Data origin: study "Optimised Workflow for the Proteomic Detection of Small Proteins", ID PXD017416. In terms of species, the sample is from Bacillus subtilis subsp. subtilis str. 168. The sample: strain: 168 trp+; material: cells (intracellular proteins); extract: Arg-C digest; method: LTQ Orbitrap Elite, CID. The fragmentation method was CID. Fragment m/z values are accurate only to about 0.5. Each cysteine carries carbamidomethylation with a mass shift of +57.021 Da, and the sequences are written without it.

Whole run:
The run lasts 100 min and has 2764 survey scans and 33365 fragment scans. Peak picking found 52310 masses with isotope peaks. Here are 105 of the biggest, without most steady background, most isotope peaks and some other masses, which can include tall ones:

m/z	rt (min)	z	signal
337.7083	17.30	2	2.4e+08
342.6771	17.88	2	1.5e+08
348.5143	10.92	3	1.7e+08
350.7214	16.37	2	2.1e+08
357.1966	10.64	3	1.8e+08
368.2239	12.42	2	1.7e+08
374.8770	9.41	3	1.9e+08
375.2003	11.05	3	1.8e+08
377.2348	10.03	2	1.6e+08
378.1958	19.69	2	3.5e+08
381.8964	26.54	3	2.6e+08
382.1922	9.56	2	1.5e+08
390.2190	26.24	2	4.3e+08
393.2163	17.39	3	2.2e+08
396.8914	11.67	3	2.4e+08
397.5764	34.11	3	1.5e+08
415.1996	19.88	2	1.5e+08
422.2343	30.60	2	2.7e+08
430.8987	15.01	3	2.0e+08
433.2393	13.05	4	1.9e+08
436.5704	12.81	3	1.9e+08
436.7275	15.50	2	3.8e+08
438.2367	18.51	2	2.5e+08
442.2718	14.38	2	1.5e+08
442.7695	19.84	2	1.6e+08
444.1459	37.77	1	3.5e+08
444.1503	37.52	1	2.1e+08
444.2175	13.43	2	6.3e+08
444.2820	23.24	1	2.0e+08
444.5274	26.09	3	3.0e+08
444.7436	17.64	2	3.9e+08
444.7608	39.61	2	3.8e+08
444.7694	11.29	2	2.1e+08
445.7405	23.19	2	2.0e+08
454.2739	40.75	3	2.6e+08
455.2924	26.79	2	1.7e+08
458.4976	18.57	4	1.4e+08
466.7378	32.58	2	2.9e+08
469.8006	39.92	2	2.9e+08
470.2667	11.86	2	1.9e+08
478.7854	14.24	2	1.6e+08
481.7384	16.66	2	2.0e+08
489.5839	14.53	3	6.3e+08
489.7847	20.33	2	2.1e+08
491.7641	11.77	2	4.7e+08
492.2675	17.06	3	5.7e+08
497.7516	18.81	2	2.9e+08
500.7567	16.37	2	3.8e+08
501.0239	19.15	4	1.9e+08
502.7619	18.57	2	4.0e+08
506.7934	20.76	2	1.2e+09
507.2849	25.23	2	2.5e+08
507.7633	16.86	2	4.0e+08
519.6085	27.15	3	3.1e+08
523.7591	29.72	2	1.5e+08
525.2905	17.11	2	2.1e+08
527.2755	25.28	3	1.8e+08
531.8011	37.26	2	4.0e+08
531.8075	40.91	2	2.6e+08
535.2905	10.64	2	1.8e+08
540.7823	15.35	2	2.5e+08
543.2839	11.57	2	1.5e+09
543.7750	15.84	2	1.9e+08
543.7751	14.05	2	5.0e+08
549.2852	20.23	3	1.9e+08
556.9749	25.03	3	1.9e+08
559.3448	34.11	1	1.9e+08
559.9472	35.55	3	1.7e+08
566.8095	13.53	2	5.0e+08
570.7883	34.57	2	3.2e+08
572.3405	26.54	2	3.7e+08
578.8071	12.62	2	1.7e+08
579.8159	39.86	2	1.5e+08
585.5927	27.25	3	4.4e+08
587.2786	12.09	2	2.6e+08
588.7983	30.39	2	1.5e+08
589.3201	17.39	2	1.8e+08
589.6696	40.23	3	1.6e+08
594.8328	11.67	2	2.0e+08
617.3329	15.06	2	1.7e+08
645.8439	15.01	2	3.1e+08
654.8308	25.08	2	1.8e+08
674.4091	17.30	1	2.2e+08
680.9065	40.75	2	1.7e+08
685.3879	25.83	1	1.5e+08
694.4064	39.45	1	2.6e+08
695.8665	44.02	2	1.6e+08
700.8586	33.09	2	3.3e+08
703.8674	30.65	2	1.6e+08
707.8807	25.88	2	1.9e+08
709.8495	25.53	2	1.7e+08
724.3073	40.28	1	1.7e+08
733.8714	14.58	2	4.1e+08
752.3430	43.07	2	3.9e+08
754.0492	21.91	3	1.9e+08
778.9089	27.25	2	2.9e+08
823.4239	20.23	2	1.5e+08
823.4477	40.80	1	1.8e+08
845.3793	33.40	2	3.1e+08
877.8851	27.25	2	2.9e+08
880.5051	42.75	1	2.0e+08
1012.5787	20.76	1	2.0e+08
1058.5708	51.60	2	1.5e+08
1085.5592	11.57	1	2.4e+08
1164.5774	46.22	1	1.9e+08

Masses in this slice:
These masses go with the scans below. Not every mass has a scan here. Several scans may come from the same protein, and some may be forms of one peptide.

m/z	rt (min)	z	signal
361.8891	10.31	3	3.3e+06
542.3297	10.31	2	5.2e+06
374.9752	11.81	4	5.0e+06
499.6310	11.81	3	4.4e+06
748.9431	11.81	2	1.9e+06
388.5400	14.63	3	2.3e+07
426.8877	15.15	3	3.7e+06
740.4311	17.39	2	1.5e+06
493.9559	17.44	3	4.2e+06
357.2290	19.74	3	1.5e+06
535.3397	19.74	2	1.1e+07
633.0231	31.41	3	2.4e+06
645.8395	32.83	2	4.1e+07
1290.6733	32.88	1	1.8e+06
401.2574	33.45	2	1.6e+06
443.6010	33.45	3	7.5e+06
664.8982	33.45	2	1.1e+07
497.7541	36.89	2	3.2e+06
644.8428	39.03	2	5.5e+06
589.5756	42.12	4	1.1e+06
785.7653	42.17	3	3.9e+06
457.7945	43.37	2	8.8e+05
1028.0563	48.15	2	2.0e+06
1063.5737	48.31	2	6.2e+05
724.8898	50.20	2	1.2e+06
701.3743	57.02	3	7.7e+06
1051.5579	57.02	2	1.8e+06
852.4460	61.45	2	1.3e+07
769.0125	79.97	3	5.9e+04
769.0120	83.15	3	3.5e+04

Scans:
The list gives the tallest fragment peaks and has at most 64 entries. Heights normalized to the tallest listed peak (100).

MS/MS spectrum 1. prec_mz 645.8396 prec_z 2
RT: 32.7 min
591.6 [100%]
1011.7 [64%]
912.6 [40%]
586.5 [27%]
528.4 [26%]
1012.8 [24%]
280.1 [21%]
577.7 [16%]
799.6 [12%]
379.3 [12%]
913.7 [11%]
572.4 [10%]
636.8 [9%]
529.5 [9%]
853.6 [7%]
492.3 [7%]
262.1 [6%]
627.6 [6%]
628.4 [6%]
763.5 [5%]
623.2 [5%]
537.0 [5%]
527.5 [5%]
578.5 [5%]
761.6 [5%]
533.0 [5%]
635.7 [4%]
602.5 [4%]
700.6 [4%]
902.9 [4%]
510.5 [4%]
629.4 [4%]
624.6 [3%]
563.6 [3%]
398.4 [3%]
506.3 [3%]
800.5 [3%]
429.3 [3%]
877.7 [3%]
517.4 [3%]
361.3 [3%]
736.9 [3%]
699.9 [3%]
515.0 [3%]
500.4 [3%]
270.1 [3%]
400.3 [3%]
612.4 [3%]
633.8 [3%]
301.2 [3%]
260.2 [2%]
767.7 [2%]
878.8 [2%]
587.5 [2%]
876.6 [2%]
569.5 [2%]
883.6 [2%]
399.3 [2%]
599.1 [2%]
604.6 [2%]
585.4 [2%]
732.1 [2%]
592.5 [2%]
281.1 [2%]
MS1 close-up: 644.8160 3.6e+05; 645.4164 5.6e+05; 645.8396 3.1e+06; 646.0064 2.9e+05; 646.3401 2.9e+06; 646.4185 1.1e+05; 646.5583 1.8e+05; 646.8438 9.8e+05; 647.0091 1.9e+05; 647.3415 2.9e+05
Call: KTANIGDVIVCT (confidence 0.99)
Fragment ions: y_2 = 280.1; y_3 = 379.3; y_4 = 492.3; y_5 = 591.6; y_7 = 763.5; y_8 = 876.6; b_3 = 301.2; b_5 = 528.4; b_6 = 585.4; b_8 = 799.6; b_9 = 912.6; b_10 = 1011.7; b_11^2 = 586.5; y_3-H2O = 361.3; b_4-NH3 = 398.4; a_5 = 500.4; p-H2O^2 = 636.8; b_5 isotope = 529.5; y_5 isotope = 592.5; b_8 isotope = 800.5; b_9 isotope = 913.7; b_10 isotope = 1012.8

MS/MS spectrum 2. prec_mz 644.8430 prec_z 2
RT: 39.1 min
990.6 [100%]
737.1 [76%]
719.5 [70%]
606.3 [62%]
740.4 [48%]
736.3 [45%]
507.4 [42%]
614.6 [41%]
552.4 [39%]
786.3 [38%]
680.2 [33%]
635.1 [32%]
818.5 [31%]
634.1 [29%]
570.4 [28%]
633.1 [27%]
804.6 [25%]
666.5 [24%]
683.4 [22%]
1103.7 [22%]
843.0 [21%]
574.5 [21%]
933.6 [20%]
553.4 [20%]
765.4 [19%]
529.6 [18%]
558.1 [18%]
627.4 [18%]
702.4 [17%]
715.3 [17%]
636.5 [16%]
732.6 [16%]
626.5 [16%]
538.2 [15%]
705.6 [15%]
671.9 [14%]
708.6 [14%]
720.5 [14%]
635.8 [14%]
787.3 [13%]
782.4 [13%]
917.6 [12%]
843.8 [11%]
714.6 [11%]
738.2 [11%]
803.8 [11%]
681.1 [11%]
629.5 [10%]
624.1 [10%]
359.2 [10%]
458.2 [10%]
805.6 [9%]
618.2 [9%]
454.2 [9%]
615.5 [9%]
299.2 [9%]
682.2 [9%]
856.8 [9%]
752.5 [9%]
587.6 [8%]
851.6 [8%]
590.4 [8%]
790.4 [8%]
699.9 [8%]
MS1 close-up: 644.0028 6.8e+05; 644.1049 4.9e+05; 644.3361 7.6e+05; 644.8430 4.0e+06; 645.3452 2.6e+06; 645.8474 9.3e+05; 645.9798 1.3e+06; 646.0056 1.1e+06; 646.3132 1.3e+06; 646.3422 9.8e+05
Call: ANIGDVIVCTVK (confidence 0.99)
Fragment ions: y_4 = 507.4; y_5 = 606.3; y_6 = 719.5; y_7 = 818.5; y_8 = 933.6; y_9 = 990.6; y_10 = 1103.7; b_3 = 299.2; b_6 = 570.4; b_7 = 683.4; y_6-NH3 = 702.4; b_5-NH3 = 454.2; y_10^2 or b_6-H2O = 552.4; p-H2O^2 = 635.8; y_6 isotope = 720.5

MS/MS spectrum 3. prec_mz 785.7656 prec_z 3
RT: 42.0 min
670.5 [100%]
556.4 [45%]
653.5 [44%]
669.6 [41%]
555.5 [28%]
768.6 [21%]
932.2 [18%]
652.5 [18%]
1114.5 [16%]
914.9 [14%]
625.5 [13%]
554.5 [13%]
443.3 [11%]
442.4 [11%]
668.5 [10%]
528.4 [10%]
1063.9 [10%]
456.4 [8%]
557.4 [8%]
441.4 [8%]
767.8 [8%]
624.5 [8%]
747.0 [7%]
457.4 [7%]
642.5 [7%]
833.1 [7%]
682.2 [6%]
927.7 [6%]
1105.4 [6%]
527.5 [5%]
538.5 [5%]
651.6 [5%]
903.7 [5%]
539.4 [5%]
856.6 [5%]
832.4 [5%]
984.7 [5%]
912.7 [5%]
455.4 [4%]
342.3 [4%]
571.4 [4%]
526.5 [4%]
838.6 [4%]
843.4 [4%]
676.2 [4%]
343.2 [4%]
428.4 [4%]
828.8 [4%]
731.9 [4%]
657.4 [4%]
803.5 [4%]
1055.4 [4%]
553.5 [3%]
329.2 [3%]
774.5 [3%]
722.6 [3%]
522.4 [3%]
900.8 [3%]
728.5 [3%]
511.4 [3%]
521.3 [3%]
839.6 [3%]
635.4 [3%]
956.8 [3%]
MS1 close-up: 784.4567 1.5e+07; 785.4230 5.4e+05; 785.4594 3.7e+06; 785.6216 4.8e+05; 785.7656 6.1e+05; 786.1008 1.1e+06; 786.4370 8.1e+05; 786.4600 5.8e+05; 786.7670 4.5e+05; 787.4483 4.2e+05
Call: KTANIGDVIVCTVKQATPGGVVK (confidence 0.99)
Fragment ions: y_6 = 556.4; y_7 = 657.4; y_8 = 728.5; y_10 = 984.7; y_14^2 = 722.6; y_18^2 = 914.9; y_21^2 = 1063.9; y_22^2 = 1114.5; b_5 = 528.4; y_5-H2O = 441.4; y_5-NH3 = 442.4; y_6 isotope = 557.4

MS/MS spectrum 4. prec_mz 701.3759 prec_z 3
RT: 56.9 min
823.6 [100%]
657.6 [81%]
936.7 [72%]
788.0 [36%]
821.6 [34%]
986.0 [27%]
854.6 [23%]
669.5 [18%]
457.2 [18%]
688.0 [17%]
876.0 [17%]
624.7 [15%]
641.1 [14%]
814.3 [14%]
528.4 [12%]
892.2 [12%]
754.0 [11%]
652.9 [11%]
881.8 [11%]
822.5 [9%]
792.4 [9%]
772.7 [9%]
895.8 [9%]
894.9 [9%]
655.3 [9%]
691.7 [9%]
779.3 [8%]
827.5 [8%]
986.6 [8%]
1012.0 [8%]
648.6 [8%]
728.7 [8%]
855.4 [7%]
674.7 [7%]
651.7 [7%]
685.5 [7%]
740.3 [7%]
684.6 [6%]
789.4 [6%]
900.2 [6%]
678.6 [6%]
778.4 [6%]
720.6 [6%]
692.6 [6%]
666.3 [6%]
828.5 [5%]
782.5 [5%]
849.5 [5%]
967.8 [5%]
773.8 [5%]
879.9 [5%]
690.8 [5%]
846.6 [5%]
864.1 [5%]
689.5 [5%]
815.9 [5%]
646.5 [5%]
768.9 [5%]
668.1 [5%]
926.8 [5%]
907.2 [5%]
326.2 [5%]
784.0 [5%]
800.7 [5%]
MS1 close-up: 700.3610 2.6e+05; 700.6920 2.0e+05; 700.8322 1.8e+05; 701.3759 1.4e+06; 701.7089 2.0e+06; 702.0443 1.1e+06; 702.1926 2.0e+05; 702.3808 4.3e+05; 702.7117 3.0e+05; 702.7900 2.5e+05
Call: ELRENNFMKIVSLAPEVI (confidence 0.99)
Fragment ions: y_4 = 457.2; y_8 = 827.5; b_11^2 = 688.0; b_14^2 = 823.6; b_16^2 = 936.7; b_17^2 = 986.0; b_17^3 = 657.6; y_5 or b_4 = 528.4; y_14^2 or b_13^2 = 788.0; y_8 isotope = 828.5

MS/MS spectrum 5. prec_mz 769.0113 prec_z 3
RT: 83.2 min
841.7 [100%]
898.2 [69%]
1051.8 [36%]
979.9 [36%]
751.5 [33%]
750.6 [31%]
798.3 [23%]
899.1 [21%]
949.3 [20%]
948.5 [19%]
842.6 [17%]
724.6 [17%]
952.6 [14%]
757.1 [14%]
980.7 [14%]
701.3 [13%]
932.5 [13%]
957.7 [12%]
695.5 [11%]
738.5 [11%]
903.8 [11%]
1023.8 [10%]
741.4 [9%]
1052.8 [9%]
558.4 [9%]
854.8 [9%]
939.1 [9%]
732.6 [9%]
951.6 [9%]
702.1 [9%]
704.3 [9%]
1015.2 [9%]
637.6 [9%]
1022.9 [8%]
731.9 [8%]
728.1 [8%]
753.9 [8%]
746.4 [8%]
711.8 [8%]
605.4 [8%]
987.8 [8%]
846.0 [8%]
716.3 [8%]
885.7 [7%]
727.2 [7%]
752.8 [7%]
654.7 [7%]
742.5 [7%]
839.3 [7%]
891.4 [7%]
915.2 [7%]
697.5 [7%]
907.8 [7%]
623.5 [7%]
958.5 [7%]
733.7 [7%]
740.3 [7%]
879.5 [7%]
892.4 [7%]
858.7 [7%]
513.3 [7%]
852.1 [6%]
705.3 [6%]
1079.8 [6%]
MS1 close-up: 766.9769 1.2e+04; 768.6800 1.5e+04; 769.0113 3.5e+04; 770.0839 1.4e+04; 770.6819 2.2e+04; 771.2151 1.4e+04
Call: SDGSYISFDEN[+0.9840]ACVIIRDDK (confidence 0.90)
Fragment ions: y_7 = 858.7; y_13^2 = 798.3; y_14^2 = 841.7; y_15^2 = 898.2; y_16^2 = 979.9; y_17^2 = 1023.8; y_18^2 = 1051.8; y_6-H2O = 741.4; b_8-H2O = 839.3; b_13^2 or y_12^2 = 724.6

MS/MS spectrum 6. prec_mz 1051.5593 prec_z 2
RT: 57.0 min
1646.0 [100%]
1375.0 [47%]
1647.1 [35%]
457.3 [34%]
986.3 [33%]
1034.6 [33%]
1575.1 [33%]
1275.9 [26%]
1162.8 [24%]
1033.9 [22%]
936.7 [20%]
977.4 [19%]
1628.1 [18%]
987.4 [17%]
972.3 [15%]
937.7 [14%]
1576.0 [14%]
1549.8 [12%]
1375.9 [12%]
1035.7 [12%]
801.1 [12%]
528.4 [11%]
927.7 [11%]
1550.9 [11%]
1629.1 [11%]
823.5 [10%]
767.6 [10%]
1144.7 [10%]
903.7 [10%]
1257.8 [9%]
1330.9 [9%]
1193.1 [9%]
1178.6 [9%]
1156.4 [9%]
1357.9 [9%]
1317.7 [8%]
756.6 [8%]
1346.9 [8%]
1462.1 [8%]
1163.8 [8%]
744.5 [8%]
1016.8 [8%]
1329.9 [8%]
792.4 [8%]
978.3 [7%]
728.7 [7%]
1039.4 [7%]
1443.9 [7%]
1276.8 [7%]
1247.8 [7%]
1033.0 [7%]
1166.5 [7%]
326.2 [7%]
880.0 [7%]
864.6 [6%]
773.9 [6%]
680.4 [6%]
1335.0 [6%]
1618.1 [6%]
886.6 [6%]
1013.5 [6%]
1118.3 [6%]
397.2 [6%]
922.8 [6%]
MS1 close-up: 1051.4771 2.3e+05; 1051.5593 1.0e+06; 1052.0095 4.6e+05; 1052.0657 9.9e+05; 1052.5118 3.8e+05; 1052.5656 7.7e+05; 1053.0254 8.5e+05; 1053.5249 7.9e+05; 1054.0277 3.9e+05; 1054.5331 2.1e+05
Same neutral mass as scan 4, at another charge and at about the same time. Recurring here: that scan's b_14^2, b_16^2, b_17^2 and y_4.
Call: ELRENNFMKIVSLAPEVI (confidence 0.99)
Fragment ions: y_4 = 457.3; y_7 = 728.7; y_14 = 1575.1; b_6 = 756.6; b_7 = 903.7; b_8 = 1034.6; b_9 = 1162.8; b_10 = 1275.9; b_11 = 1375.0; b_12 = 1462.1; b_14 = 1646.0; b_14^2 = 823.5; b_16^2 = 936.7; b_17^2 = 986.3; y_9-H2O = 922.8; y_12-NH3 = 1329.9; b_7-NH3 = 886.6; b_9-H2O = 1144.7; b_10-H2O = 1257.8; b_11-NH3 = 1357.9; b_14-H2O = 1628.1; a_10 = 1247.8; a_14 = 1618.1; b_4 or y_5 = 528.4; b_8 isotope = 1035.7; b_9 isotope = 1163.8; b_10 isotope = 1276.8; b_11 isotope = 1375.9; y_14 isotope = 1576.0; b_14-H2O isotope = 1629.1; b_14 isotope = 1647.1

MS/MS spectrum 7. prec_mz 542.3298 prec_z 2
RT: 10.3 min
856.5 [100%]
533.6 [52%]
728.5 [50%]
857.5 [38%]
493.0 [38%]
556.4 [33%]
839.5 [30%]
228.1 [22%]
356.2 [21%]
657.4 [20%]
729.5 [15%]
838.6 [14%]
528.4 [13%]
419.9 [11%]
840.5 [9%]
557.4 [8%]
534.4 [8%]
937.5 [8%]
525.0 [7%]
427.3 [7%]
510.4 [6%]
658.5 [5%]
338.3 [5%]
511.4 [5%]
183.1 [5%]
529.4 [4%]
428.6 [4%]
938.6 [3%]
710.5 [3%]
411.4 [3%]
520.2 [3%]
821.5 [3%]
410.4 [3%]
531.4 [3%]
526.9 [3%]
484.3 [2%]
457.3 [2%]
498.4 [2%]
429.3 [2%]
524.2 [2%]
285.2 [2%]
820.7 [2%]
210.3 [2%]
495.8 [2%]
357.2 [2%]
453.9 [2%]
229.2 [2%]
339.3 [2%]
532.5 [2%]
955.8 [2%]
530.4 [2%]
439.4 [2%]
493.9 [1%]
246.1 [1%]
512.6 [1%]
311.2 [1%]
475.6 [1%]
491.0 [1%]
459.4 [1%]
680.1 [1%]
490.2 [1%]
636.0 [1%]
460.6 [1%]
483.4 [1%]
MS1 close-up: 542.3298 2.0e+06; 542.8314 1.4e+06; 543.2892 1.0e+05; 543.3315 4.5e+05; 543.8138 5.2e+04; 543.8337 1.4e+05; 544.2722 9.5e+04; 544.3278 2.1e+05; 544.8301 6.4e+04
Compared with scan 3, the neutral mass is about 1271.63 Da lighter. The peaks in common include that scan's y_6, y_7 and y_8.
Call: VKQATPGGVVK (confidence 0.99)
Fragment ions: y_6 = 556.4; y_7 = 657.4; y_8 = 728.5; y_9 = 856.5; y_10^2 = 493.0; b_2 = 228.1; b_3 = 356.2; b_4 = 427.3; b_5 = 528.4; b_9 = 838.6; b_10 = 937.5; y_8-H2O = 710.5; y_9-NH3 = 839.5; b_3-H2O = 338.3; b_4-NH3 = 410.4; b_5-H2O = 510.4; b_9-NH3 = 821.5; b_9^2 or y_9-H2O^2 = 419.9; p-H2O^2 = 533.6; b_3 isotope = 357.2; b_5 isotope = 529.4; y_6 isotope = 557.4; y_7 isotope = 658.5; y_8 isotope = 729.5; y_9-NH3 isotope = 840.5; y_9 isotope = 857.5; b_10 isotope = 938.6

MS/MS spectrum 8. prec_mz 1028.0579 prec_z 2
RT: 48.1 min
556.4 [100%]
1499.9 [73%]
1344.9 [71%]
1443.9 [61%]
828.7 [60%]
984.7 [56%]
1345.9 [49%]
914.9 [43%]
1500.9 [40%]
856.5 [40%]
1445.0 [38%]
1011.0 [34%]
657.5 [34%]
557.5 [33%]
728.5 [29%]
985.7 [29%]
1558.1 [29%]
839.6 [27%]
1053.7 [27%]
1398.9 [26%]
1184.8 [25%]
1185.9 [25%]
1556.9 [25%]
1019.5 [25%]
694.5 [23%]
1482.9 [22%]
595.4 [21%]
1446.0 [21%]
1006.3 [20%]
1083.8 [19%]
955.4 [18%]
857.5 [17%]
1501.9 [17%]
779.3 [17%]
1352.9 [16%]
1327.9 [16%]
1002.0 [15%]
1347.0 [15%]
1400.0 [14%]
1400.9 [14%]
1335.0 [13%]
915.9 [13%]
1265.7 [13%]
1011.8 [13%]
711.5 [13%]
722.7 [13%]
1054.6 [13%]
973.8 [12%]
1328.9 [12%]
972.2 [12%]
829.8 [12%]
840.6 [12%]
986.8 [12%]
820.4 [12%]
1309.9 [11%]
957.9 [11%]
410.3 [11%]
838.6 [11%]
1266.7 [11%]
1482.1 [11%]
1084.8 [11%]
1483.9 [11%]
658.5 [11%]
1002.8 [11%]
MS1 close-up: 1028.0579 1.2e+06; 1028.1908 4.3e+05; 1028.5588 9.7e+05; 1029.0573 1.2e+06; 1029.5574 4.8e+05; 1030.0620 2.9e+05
Against scan 3, this peptide measures about 300.17 Da lighter. The peaks in common include that scan's y_6, y_7, y_8, y_10, y_14^2 and y_18^2.
Call: NIGDVIVCTVKQATPGGVVK (confidence 0.99)
Fragment ions: y_6 = 556.4; y_7 = 657.5; y_8 = 728.5; y_9 = 856.5; y_10 = 984.7; y_11 = 1083.8; y_12 = 1184.8; y_13 = 1344.9; y_14 = 1443.9; y_14^2 = 722.7; y_15 = 1556.9; y_15^2 = 779.3; y_16^2 = 828.7; y_18^2 = 914.9; b_7 = 711.5; b_13 = 1398.9; b_14 = 1499.9; y_9-H2O = 838.6; y_9-NH3 = 839.6; b_6-NH3 = 595.4; b_7-NH3 = 694.5; b_10-H2O = 1053.7; b_14-NH3 = 1482.9; y_6 isotope = 557.5; y_7 isotope = 658.5; y_9-NH3 isotope = 840.6; y_9 isotope = 857.5; y_10 isotope = 985.7; y_11 isotope = 1084.8; y_13 isotope = 1345.9; b_13 isotope = 1400.0; y_14 isotope = 1445.0; b_14-NH3 isotope = 1483.9; b_14 isotope = 1500.9; y_15 isotope = 1558.1

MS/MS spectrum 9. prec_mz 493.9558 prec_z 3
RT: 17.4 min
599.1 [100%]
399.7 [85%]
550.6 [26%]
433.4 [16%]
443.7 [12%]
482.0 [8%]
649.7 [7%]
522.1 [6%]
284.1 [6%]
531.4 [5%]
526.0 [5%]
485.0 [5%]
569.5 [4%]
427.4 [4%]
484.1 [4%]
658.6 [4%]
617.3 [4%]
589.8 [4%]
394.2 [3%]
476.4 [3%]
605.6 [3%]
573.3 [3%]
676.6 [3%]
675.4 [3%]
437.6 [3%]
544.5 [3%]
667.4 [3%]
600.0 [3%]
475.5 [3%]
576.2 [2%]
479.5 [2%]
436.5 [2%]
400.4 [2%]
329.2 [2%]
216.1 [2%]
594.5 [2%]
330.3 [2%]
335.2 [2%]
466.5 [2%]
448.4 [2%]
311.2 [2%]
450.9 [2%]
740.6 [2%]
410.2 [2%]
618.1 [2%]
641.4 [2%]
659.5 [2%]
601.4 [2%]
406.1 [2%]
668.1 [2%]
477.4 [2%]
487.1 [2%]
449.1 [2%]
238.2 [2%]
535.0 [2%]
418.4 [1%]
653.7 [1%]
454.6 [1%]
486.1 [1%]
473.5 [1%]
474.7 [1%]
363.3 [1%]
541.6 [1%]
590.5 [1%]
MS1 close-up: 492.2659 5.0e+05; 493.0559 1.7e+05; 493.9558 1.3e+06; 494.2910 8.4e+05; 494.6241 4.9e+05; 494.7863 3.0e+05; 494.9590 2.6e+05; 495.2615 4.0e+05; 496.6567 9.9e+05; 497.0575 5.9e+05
Call: [-17.0265]-QATPGGVVKKGEVVK (confidence 0.99)
Fragment ions: y_5 = 531.4; y_8^2 = 443.7; y_11^2 = 550.6; y_12^2 = 599.1; y_12^3 = 399.7; y_13^3 = 433.4; b_3 = 284.1

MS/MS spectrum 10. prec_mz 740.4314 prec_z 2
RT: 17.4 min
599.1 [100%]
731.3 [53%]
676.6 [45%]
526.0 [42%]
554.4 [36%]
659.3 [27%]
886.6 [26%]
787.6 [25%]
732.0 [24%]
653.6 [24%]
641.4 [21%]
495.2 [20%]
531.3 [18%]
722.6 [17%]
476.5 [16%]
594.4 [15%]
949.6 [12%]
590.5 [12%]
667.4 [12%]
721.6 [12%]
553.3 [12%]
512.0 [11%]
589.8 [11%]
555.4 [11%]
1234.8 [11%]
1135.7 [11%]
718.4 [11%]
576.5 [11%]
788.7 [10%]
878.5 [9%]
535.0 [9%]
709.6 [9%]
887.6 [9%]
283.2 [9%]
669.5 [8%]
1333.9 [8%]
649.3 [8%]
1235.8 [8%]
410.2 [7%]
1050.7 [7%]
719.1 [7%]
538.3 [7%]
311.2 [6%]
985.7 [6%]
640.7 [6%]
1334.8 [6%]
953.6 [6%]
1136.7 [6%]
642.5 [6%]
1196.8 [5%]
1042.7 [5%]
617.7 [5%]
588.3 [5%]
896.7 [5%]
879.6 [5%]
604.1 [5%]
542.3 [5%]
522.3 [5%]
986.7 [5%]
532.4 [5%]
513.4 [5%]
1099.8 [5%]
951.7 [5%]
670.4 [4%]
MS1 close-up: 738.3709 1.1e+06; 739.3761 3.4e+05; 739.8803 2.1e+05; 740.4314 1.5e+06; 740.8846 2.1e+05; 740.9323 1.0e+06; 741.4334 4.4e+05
Call: [-17.0265]-QATPGGVVKKGEVVK (confidence 0.99)
Fragment ions: y_5 = 531.3; y_6 = 659.3; y_7 = 787.6; y_8 = 886.6; y_9 = 985.7; y_10 = 1042.7; y_11 = 1099.8; y_12 = 1196.8; y_12^2 = 599.1; b_6 = 495.2; b_7 = 594.4; b_10 = 949.6; b_12 = 1135.7; b_13 = 1234.8; b_14 = 1333.9; b_14^2 = 667.4; y_5-H2O = 513.4; y_6-H2O = 641.4; a_5 = 410.2; p-H2O^2 = 731.3; y_5 isotope = 532.4; y_7 isotope = 788.7; y_8 isotope = 887.6; b_12 isotope = 1136.7; b_13 isotope = 1235.8; b_14 isotope = 1334.8

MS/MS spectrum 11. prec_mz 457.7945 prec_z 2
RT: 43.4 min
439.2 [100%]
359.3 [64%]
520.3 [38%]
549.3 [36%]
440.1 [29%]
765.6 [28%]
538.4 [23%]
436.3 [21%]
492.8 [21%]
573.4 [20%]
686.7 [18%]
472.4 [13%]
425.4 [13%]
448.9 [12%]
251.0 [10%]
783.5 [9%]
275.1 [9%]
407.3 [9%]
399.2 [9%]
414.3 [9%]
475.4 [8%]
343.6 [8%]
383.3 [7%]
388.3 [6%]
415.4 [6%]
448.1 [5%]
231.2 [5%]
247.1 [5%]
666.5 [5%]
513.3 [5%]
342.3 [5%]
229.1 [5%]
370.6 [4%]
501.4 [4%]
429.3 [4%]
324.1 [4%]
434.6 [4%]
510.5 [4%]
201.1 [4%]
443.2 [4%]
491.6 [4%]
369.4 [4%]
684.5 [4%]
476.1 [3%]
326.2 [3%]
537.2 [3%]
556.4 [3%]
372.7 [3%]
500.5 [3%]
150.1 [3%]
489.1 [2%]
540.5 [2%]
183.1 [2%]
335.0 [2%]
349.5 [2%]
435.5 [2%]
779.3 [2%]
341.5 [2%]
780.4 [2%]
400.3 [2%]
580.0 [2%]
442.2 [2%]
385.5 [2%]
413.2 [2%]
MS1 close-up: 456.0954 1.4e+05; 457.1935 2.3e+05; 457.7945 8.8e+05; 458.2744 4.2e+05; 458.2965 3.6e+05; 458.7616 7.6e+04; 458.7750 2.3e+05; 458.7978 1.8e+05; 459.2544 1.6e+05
Call: EVLTIKVL (confidence 0.99)
Fragment ions: y_2 = 231.2; y_3 = 359.3; y_4 = 472.4; y_5 = 573.4; y_6 = 686.7; b_2 = 229.1; b_4 = 443.2; b_6 = 684.5; b_7 = 783.5; b_3-H2O = 324.1; b_5-H2O = 538.4; b_6-H2O = 666.5; b_7-H2O = 765.6; a_2 = 201.1; p-H2O^2 = 448.9

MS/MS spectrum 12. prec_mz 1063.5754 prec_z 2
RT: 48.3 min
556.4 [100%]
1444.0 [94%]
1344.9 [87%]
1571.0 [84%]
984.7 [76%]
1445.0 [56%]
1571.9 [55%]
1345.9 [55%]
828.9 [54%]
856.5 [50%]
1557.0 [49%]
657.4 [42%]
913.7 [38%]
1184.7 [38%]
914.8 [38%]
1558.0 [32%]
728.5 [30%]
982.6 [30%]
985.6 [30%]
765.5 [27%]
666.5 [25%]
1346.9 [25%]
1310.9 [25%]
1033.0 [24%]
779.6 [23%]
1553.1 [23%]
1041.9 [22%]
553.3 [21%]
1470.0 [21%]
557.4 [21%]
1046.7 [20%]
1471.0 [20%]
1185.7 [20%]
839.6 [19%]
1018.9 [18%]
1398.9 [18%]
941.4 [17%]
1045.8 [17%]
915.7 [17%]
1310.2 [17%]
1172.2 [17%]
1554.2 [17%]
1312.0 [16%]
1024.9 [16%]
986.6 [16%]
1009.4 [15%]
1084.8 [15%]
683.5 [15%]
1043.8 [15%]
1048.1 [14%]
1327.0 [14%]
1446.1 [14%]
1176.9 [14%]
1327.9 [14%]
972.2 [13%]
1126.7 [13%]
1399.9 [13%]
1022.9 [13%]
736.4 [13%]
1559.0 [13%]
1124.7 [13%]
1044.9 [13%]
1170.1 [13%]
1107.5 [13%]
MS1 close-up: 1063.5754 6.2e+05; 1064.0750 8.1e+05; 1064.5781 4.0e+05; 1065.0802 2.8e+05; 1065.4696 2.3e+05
Compared with scan 8, the neutral mass is about 71.03 Da heavier. Shared peaks include scan 8's y_8, y_9, y_10, y_12, y_13, y_14, y_15 and y_16^2. Moved by the same mass: that scan's b_13 to 1470.0 (b_14 here), b_14 to 1571.0 (b_15 here).
Call: ANIGDVIVCTVKQATPGGVVK (confidence 0.99)
Fragment ions: y_6 = 556.4; y_7 = 657.4; y_8 = 728.5; y_9 = 856.5; y_10 = 984.7; y_12 = 1184.7; y_13 = 1344.9; y_14 = 1444.0; y_15 = 1557.0; y_16^2 = 828.9; b_7 = 683.5; b_13 = 1398.9; b_14 = 1470.0; b_15 = 1571.0; y_9-NH3 = 839.6; b_6-NH3 = 553.3; b_7-NH3 = 666.5; b_8-NH3 = 765.5; b_11-H2O = 1124.7; y_6 isotope = 557.4; y_10 isotope = 985.6; y_12 isotope = 1185.7; y_13 isotope = 1345.9; b_13 isotope = 1399.9; y_14 isotope = 1445.0; b_14 isotope = 1471.0; y_15 isotope = 1558.0; b_15 isotope = 1571.9

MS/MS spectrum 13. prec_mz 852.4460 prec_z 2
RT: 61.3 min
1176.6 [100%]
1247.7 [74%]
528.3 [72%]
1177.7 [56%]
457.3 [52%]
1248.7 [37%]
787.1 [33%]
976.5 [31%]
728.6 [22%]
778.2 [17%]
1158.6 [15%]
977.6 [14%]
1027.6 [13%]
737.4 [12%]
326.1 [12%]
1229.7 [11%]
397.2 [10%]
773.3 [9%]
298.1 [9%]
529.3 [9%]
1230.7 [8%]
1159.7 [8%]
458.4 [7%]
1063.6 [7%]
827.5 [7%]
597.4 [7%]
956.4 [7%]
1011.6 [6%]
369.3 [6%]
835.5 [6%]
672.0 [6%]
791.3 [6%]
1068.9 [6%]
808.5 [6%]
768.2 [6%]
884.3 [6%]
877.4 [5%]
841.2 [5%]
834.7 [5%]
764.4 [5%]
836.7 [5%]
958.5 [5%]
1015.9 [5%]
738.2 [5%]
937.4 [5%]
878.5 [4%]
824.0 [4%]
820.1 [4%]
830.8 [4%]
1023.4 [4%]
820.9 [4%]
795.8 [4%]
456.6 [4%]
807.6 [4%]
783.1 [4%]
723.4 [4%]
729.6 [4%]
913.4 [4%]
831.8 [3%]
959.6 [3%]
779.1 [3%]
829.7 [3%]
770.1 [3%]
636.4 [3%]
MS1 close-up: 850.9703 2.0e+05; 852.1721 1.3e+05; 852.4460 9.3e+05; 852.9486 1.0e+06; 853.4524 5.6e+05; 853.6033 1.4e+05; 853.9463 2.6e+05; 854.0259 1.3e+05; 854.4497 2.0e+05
Relative to scan 6, the neutral mass is about 398.23 Da lighter. Shared peaks include that scan's y_4 and y_7. Shifted by that mass: that scan's b_8 to 636.4 (b_5 here), b_9 to 764.4 (b_6 here), b_10 to 877.4 (b_7 here), b_11 to 976.5 (b_8 here), b_12 to 1063.6 (b_9 here).
Call: ENNFMKIVSLAPEVI (confidence 0.99)
Fragment ions: y_4 = 457.3; y_5 = 528.3; y_7 = 728.6; y_8 = 827.5; b_5 = 636.4; b_6 = 764.4; b_7 = 877.4; b_8 = 976.5; b_9 = 1063.6; b_10 = 1176.6; b_11 = 1247.7; b_13^2 = 737.4; b_14^2 = 787.1; b_8-H2O = 958.5; b_10-H2O = 1158.6; b_11-H2O = 1229.7; y_4 isotope = 458.4; y_5 isotope = 529.3; y_7 isotope = 729.6; b_8 isotope = 977.6; b_10 isotope = 1177.7; b_11 isotope = 1248.7

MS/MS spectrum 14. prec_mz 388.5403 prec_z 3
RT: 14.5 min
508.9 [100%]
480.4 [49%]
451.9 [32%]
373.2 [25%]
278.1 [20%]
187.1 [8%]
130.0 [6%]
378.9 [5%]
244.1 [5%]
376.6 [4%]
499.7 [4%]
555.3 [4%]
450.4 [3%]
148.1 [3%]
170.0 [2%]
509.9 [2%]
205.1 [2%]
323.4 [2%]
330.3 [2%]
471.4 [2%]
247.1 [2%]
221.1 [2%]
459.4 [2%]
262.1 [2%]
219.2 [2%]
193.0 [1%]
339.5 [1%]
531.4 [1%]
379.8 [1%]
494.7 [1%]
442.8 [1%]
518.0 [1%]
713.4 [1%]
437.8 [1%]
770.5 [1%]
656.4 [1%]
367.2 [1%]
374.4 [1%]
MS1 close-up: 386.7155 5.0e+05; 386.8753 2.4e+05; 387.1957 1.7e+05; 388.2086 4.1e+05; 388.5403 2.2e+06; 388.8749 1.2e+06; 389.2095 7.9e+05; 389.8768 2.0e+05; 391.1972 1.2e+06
Call: no confident match

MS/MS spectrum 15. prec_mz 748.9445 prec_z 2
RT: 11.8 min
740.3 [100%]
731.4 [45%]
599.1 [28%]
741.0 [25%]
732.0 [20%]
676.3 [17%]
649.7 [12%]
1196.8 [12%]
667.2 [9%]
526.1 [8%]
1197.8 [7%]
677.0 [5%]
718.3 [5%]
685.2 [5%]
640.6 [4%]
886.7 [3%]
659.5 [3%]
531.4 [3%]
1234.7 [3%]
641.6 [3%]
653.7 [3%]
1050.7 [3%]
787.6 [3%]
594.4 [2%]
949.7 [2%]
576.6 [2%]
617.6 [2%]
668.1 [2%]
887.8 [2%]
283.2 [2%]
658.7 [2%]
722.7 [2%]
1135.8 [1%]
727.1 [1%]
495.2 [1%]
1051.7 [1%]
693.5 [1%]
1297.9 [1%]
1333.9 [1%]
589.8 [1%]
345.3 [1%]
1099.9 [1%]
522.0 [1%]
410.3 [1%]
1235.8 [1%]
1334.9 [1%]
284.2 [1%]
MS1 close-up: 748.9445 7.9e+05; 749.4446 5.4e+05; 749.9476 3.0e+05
Against scan 10, this peptide measures about 17.03 Da heavier. Recurring here: that scan's y_5, y_6, y_7, y_8, y_12 and y_12^2.
Call: QATPGGVVKKGEVVK (confidence 0.99)
Fragment ions: y_3 = 345.3; y_5 = 531.4; y_6 = 659.5; y_7 = 787.6; y_8 = 886.7; y_12 = 1196.8; y_12^2 = 599.1; y_13^2 = 649.7; y_14^2 = 685.2; y_13-H2O^2 = 640.6; b_7-NH3 = 594.4; b_10-NH3 = 949.7; b_13-NH3 = 1234.7; y_14-H2O^2 or b_14^2 = 676.3; p-H2O^2 = 740.3; y_8 isotope = 887.8; y_12 isotope = 1197.8; b_13-NH3 isotope = 1235.8

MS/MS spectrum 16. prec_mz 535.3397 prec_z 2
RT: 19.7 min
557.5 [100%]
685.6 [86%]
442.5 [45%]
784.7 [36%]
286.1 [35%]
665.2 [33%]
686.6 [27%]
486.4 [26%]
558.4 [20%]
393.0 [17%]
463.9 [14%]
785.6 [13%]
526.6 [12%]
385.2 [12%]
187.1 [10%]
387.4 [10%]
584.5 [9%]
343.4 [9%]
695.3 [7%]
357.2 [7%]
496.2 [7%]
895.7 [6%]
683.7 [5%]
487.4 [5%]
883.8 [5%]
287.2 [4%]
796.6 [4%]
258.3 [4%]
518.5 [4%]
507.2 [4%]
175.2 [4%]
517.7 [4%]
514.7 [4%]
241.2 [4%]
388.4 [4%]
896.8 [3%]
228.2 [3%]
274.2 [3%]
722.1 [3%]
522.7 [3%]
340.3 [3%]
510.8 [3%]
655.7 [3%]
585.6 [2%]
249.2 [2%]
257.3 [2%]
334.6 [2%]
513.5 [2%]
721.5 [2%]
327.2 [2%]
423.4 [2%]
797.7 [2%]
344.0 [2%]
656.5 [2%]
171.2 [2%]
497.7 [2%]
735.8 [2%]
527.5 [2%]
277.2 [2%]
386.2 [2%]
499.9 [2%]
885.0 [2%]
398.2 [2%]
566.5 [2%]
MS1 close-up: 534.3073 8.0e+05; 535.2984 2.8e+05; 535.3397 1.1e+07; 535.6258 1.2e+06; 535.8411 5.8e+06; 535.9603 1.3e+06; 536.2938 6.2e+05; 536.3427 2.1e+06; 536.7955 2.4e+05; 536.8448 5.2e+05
Call: GEVVKAVIVR (confidence 0.99)
Fragment ions: y_1 = 175.2; y_2 = 274.2; y_3 = 387.4; y_4 = 486.4; y_5 = 557.5; y_6 = 685.6; y_6^2 = 343.4; y_7 = 784.7; y_7^2 = 393.0; y_8 = 883.8; y_8^2 = 442.5; b_2 = 187.1; b_3 = 286.1; b_4 = 385.2; b_5 = 513.5; b_6 = 584.5; b_7 = 683.7; b_8 = 796.6; b_9 = 895.7; a_3 = 258.3; a_4 = 357.2; p-H2O^2 = 526.6; b_4 isotope = 386.2; y_3 isotope = 388.4; y_4 isotope = 487.4; y_5 isotope = 558.4; b_6 isotope = 585.6; y_6 isotope = 686.6; y_7 isotope = 785.6; b_8 isotope = 797.7; y_8 isotope = 885.0; b_9 isotope = 896.8

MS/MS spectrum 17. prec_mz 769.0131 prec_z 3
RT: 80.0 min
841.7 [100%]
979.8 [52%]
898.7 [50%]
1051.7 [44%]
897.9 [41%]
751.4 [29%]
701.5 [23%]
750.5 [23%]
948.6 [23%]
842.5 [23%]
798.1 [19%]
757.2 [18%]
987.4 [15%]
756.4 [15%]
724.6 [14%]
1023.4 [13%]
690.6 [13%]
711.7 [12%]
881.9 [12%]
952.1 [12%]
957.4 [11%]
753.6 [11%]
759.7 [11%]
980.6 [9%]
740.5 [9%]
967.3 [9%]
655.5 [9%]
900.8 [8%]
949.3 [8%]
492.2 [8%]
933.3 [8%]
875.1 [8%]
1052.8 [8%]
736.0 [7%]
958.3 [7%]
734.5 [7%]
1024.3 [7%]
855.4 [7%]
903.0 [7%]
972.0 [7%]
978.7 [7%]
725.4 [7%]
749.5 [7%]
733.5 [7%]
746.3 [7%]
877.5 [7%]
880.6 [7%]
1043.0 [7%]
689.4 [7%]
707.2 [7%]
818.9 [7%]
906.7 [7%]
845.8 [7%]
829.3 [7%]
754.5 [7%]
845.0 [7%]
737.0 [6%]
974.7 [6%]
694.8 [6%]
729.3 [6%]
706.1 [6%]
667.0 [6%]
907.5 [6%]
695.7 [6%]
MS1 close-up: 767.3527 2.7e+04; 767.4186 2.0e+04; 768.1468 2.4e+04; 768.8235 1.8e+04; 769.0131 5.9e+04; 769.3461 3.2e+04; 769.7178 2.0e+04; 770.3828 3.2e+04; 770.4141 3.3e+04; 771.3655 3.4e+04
Call: SDGSYISFDENACVIIRDDK with an M+1 precursor (confidence 0.40); else SDGSYISFDEN[+0.9840]ACVIIRDDK (confidence 0.35)
Fragment ions, assuming the first: y_6 = 759.7; y_11^2 = 667.0; y_12^2 = 724.6; y_13^2 = 798.1; y_14^2 = 841.7; y_15^2 = 897.9; y_16^2 = 979.8; y_17^2 = 1023.4; y_18^2 = 1051.7; y_18^3 = 701.5; b_5-H2O = 492.2

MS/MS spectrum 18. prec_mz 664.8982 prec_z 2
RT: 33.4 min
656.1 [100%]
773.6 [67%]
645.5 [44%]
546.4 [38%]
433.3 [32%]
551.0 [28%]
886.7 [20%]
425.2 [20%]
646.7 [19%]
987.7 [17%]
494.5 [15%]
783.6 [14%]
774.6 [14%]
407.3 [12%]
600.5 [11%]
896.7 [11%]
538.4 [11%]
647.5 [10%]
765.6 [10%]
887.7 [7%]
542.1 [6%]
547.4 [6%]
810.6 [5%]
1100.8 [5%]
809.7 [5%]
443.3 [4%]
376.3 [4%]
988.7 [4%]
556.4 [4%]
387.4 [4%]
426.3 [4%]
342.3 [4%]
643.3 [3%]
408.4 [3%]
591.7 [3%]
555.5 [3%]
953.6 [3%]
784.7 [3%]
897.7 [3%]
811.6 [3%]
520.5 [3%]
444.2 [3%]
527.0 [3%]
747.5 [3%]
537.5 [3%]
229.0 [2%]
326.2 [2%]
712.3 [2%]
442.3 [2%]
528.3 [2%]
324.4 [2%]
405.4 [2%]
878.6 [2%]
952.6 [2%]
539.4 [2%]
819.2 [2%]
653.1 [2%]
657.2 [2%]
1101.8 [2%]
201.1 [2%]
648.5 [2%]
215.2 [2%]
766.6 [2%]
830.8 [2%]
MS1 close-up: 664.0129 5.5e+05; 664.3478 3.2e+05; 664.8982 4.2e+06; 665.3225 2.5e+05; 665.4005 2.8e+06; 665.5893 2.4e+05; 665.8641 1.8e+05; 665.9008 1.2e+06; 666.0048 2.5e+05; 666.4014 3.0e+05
Against scan 11, this peptide measures about 414.21 Da heavier. The peaks in common include that scan's b_4 and b_7. Moved by the same mass: scan 11's y_2 to 645.5 (y_7 here), y_3 to 773.6 (y_8 here), y_4 to 886.7 (y_9 here), y_5 to 987.7 (y_10 here), y_6 to 1100.8 (y_11 here).
Call: EVLTIKVLGGSGR (confidence 0.99)
Fragment ions: y_4 = 376.3; y_5 = 433.3; y_6 = 546.4; y_7 = 645.5; y_8 = 773.6; y_8^2 = 387.4; y_9 = 886.7; y_10 = 987.7; y_10^2 = 494.5; y_11 = 1100.8; y_11^2 = 551.0; y_12^2 = 600.5; b_3 = 342.3; b_4 = 443.3; b_5 = 556.4; b_7 = 783.6; b_8 = 896.7; b_9 = 953.6; y_2-NH3 = 215.2; b_3-H2O = 324.4; b_4-H2O = 425.2; b_5-H2O = 538.4; b_7-H2O = 765.6; b_8-H2O = 878.6; a_2 = 201.1; p-H2O^2 = 656.1; b_4-H2O isotope = 426.3; y_6 isotope = 547.4; y_8 isotope = 774.6; b_7 isotope = 784.7; y_9 isotope = 887.7; b_8 isotope = 897.7; y_10 isotope = 988.7; y_11 isotope = 1101.8

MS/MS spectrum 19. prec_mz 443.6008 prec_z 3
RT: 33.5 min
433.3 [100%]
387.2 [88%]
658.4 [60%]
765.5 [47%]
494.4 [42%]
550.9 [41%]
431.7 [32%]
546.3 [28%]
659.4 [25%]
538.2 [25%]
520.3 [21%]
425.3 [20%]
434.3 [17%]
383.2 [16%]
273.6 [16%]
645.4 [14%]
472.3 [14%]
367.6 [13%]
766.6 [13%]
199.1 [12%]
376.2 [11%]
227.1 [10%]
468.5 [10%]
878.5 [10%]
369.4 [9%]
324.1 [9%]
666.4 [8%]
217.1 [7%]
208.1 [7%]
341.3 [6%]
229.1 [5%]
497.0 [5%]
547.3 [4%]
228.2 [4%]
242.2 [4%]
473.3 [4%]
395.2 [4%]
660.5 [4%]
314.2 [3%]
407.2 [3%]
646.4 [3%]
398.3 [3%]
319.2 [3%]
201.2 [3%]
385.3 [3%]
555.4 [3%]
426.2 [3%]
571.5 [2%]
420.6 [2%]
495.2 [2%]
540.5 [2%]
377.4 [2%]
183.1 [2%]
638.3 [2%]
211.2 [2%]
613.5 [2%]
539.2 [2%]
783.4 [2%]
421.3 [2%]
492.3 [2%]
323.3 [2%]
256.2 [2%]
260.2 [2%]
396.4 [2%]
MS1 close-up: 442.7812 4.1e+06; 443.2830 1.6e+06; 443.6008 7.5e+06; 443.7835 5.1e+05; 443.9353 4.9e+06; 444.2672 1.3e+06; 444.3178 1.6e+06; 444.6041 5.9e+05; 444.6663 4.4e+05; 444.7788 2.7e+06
Same neutral mass as scan 18, at another charge and at about the same time. The peaks in common include that scan's b_7, y_4, y_5, y_6, y_7, y_8^2, y_10^2 and y_11^2.
Call: EVLTIKVLGGSGR (confidence 0.99)
Fragment ions: y_3 = 319.2; y_4 = 376.2; y_5 = 433.3; y_5^2 = 217.1; y_6 = 546.3; y_6^2 = 273.6; y_7 = 645.4; y_8^2 = 387.2; y_10^2 = 494.4; y_11^2 = 550.9; y_11^3 = 367.6; b_2 = 229.1; b_7 = 783.4; b_4-H2O = 425.3; b_5-H2O = 538.2; b_6-H2O = 666.4; b_7-H2O = 765.5; b_7-H2O^2 = 383.2; b_8-H2O = 878.5; b_9-H2O^2 = 468.5; a_2 = 201.2; b_3-H2O or y_10-H2O^3 = 324.1; y_4 isotope = 377.4; b_4-H2O isotope = 426.2; y_5 isotope = 434.3; b_5-H2O isotope = 539.2; y_6 isotope = 547.3; y_7 isotope = 646.4; b_7-H2O isotope = 766.6

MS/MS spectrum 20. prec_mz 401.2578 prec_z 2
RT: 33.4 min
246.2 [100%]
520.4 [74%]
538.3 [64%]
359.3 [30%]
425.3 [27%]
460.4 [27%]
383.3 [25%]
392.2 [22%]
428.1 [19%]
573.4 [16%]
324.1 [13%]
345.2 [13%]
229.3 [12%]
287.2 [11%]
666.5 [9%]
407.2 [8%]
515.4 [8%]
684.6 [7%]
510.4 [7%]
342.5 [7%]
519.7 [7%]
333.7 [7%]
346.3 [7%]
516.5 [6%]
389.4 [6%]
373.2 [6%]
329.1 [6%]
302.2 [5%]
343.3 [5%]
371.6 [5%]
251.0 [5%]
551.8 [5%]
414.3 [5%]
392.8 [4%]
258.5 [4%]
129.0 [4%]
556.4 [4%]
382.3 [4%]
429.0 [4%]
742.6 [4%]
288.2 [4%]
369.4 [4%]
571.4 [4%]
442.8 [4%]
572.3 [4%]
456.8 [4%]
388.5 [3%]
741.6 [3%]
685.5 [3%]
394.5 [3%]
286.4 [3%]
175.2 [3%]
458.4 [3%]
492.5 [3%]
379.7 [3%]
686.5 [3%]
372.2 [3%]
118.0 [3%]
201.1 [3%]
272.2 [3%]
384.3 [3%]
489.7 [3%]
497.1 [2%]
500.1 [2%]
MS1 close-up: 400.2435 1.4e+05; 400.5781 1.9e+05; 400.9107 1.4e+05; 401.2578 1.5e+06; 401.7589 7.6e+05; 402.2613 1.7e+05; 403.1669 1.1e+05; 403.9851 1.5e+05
Compared with scan 11, the neutral mass is about 113.07 Da lighter. Recurring here: scan 11's b_2 and b_6. Shifted by that mass: that scan's y_2 to 118.0 (y_1 here), y_3 to 246.2 (y_2 here), y_4 to 359.3 (y_3 here), y_5 to 460.4 (y_4 here), y_6 to 573.4 (y_5 here).
Call: EVLTIKV (confidence 0.95)
Fragment ions: y_1 = 118.0; y_2 = 246.2; y_3 = 359.3; y_4 = 460.4; y_5 = 573.4; y_5^2 = 287.2; b_2 = 229.3; b_6 = 684.6; b_3-H2O = 324.1; b_4-H2O = 425.3; b_5-H2O = 538.3; b_6-H2O = 666.5; a_2 = 201.1; p-H2O^2 = 392.2; b_6 isotope = 685.5

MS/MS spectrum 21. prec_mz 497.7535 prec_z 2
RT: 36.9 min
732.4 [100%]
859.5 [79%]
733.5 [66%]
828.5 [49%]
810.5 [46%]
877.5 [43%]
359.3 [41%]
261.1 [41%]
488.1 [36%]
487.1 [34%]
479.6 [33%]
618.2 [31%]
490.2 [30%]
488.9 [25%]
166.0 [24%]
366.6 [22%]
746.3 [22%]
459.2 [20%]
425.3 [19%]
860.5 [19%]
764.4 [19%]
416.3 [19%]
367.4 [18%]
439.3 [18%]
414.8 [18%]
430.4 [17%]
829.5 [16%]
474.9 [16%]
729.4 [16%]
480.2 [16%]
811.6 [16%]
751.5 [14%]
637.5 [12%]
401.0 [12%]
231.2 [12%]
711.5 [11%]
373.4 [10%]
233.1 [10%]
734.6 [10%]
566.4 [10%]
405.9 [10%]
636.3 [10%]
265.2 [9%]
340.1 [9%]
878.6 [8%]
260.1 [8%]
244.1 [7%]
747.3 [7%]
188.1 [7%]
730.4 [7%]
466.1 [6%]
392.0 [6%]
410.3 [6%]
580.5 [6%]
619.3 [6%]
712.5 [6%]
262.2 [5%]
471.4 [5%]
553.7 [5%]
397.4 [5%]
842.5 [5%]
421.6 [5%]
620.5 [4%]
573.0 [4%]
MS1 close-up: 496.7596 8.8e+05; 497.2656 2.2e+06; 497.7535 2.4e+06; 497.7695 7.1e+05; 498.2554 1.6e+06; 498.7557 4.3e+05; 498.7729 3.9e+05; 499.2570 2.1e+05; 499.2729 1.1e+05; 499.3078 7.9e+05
Against scan 13, this peptide measures about 709.39 Da lighter. The peaks in common include scan 13's b_5, b_6 and b_7.
Call: ENNFMKIV (confidence 0.99)
Fragment ions: y_2 = 231.2; y_3 = 359.3; y_4 = 490.2; y_5 = 637.5; y_6 = 751.5; b_2 = 244.1; b_5 = 636.3; b_6 = 764.4; b_7 = 877.5; b_3-H2O = 340.1; b_5-H2O = 618.2; b_6-H2O = 746.3; b_7-H2O = 859.5; b_7-H2O isotope = 860.5; b_7 isotope = 878.6

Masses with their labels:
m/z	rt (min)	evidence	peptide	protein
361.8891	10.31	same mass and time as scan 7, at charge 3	VKQATPGGVVK	rplN
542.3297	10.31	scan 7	VKQATPGGVVK	rplN
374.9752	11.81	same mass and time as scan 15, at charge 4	QATPGGVVKKGEVVK	rplN
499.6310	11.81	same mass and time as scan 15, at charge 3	QATPGGVVKKGEVVK	rplN
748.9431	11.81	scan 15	QATPGGVVKKGEVVK	rplN
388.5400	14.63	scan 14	unassigned	-
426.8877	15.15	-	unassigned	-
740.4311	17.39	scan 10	[-17.0265]-QATPGGVVKKGEVVK	rplN
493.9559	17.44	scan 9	[-17.0265]-QATPGGVVKKGEVVK	rplN
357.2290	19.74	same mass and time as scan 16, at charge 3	GEVVKAVIVR	rplN
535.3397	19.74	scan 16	GEVVKAVIVR	rplN
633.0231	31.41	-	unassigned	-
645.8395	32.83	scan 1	KTANIGDVIVCT	rplN
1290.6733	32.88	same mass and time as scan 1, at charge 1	KTANIGDVIVCT	rplN
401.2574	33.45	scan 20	EVLTIKV	rplN
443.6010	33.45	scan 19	EVLTIKVLGGSGR	rplN
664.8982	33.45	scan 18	EVLTIKVLGGSGR	rplN
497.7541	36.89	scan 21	ENNFMKIV	rplN
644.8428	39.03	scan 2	ANIGDVIVCTVK	rplN
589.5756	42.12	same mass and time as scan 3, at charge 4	KTANIGDVIVCTVKQATPGGVVK	rplN
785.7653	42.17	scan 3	KTANIGDVIVCTVKQATPGGVVK	rplN
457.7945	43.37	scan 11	EVLTIKVL	rplN
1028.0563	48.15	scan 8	NIGDVIVCTVKQATPGGVVK	rplN
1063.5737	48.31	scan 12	ANIGDVIVCTVKQATPGGVVK	rplN
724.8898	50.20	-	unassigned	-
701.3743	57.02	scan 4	ELRENNFMKIVSLAPEVI	rplN
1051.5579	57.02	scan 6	ELRENNFMKIVSLAPEVI	rplN
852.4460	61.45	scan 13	ENNFMKIVSLAPEVI	rplN
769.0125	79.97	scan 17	SDGSYISFDENACVIIRDDK with an M+1 precursor (only a guess)	rplN, if the peptide is right
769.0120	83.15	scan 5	SDGSYISFDEN[+0.9840]ACVIIRDDK	rplN

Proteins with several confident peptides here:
- Scans 1, 2, 3, 4, 5, 6, 7, 8, 9, 10, 11, 12, 13, 15, 16, 18, 19, 20 and 21: 15 peptides of Large ribosomal subunit protein uL14 (rplN, P12875). These scans cover residues 18-64, 72-91 and 105-122 of its 122 residues. Scan 17 may belong here too.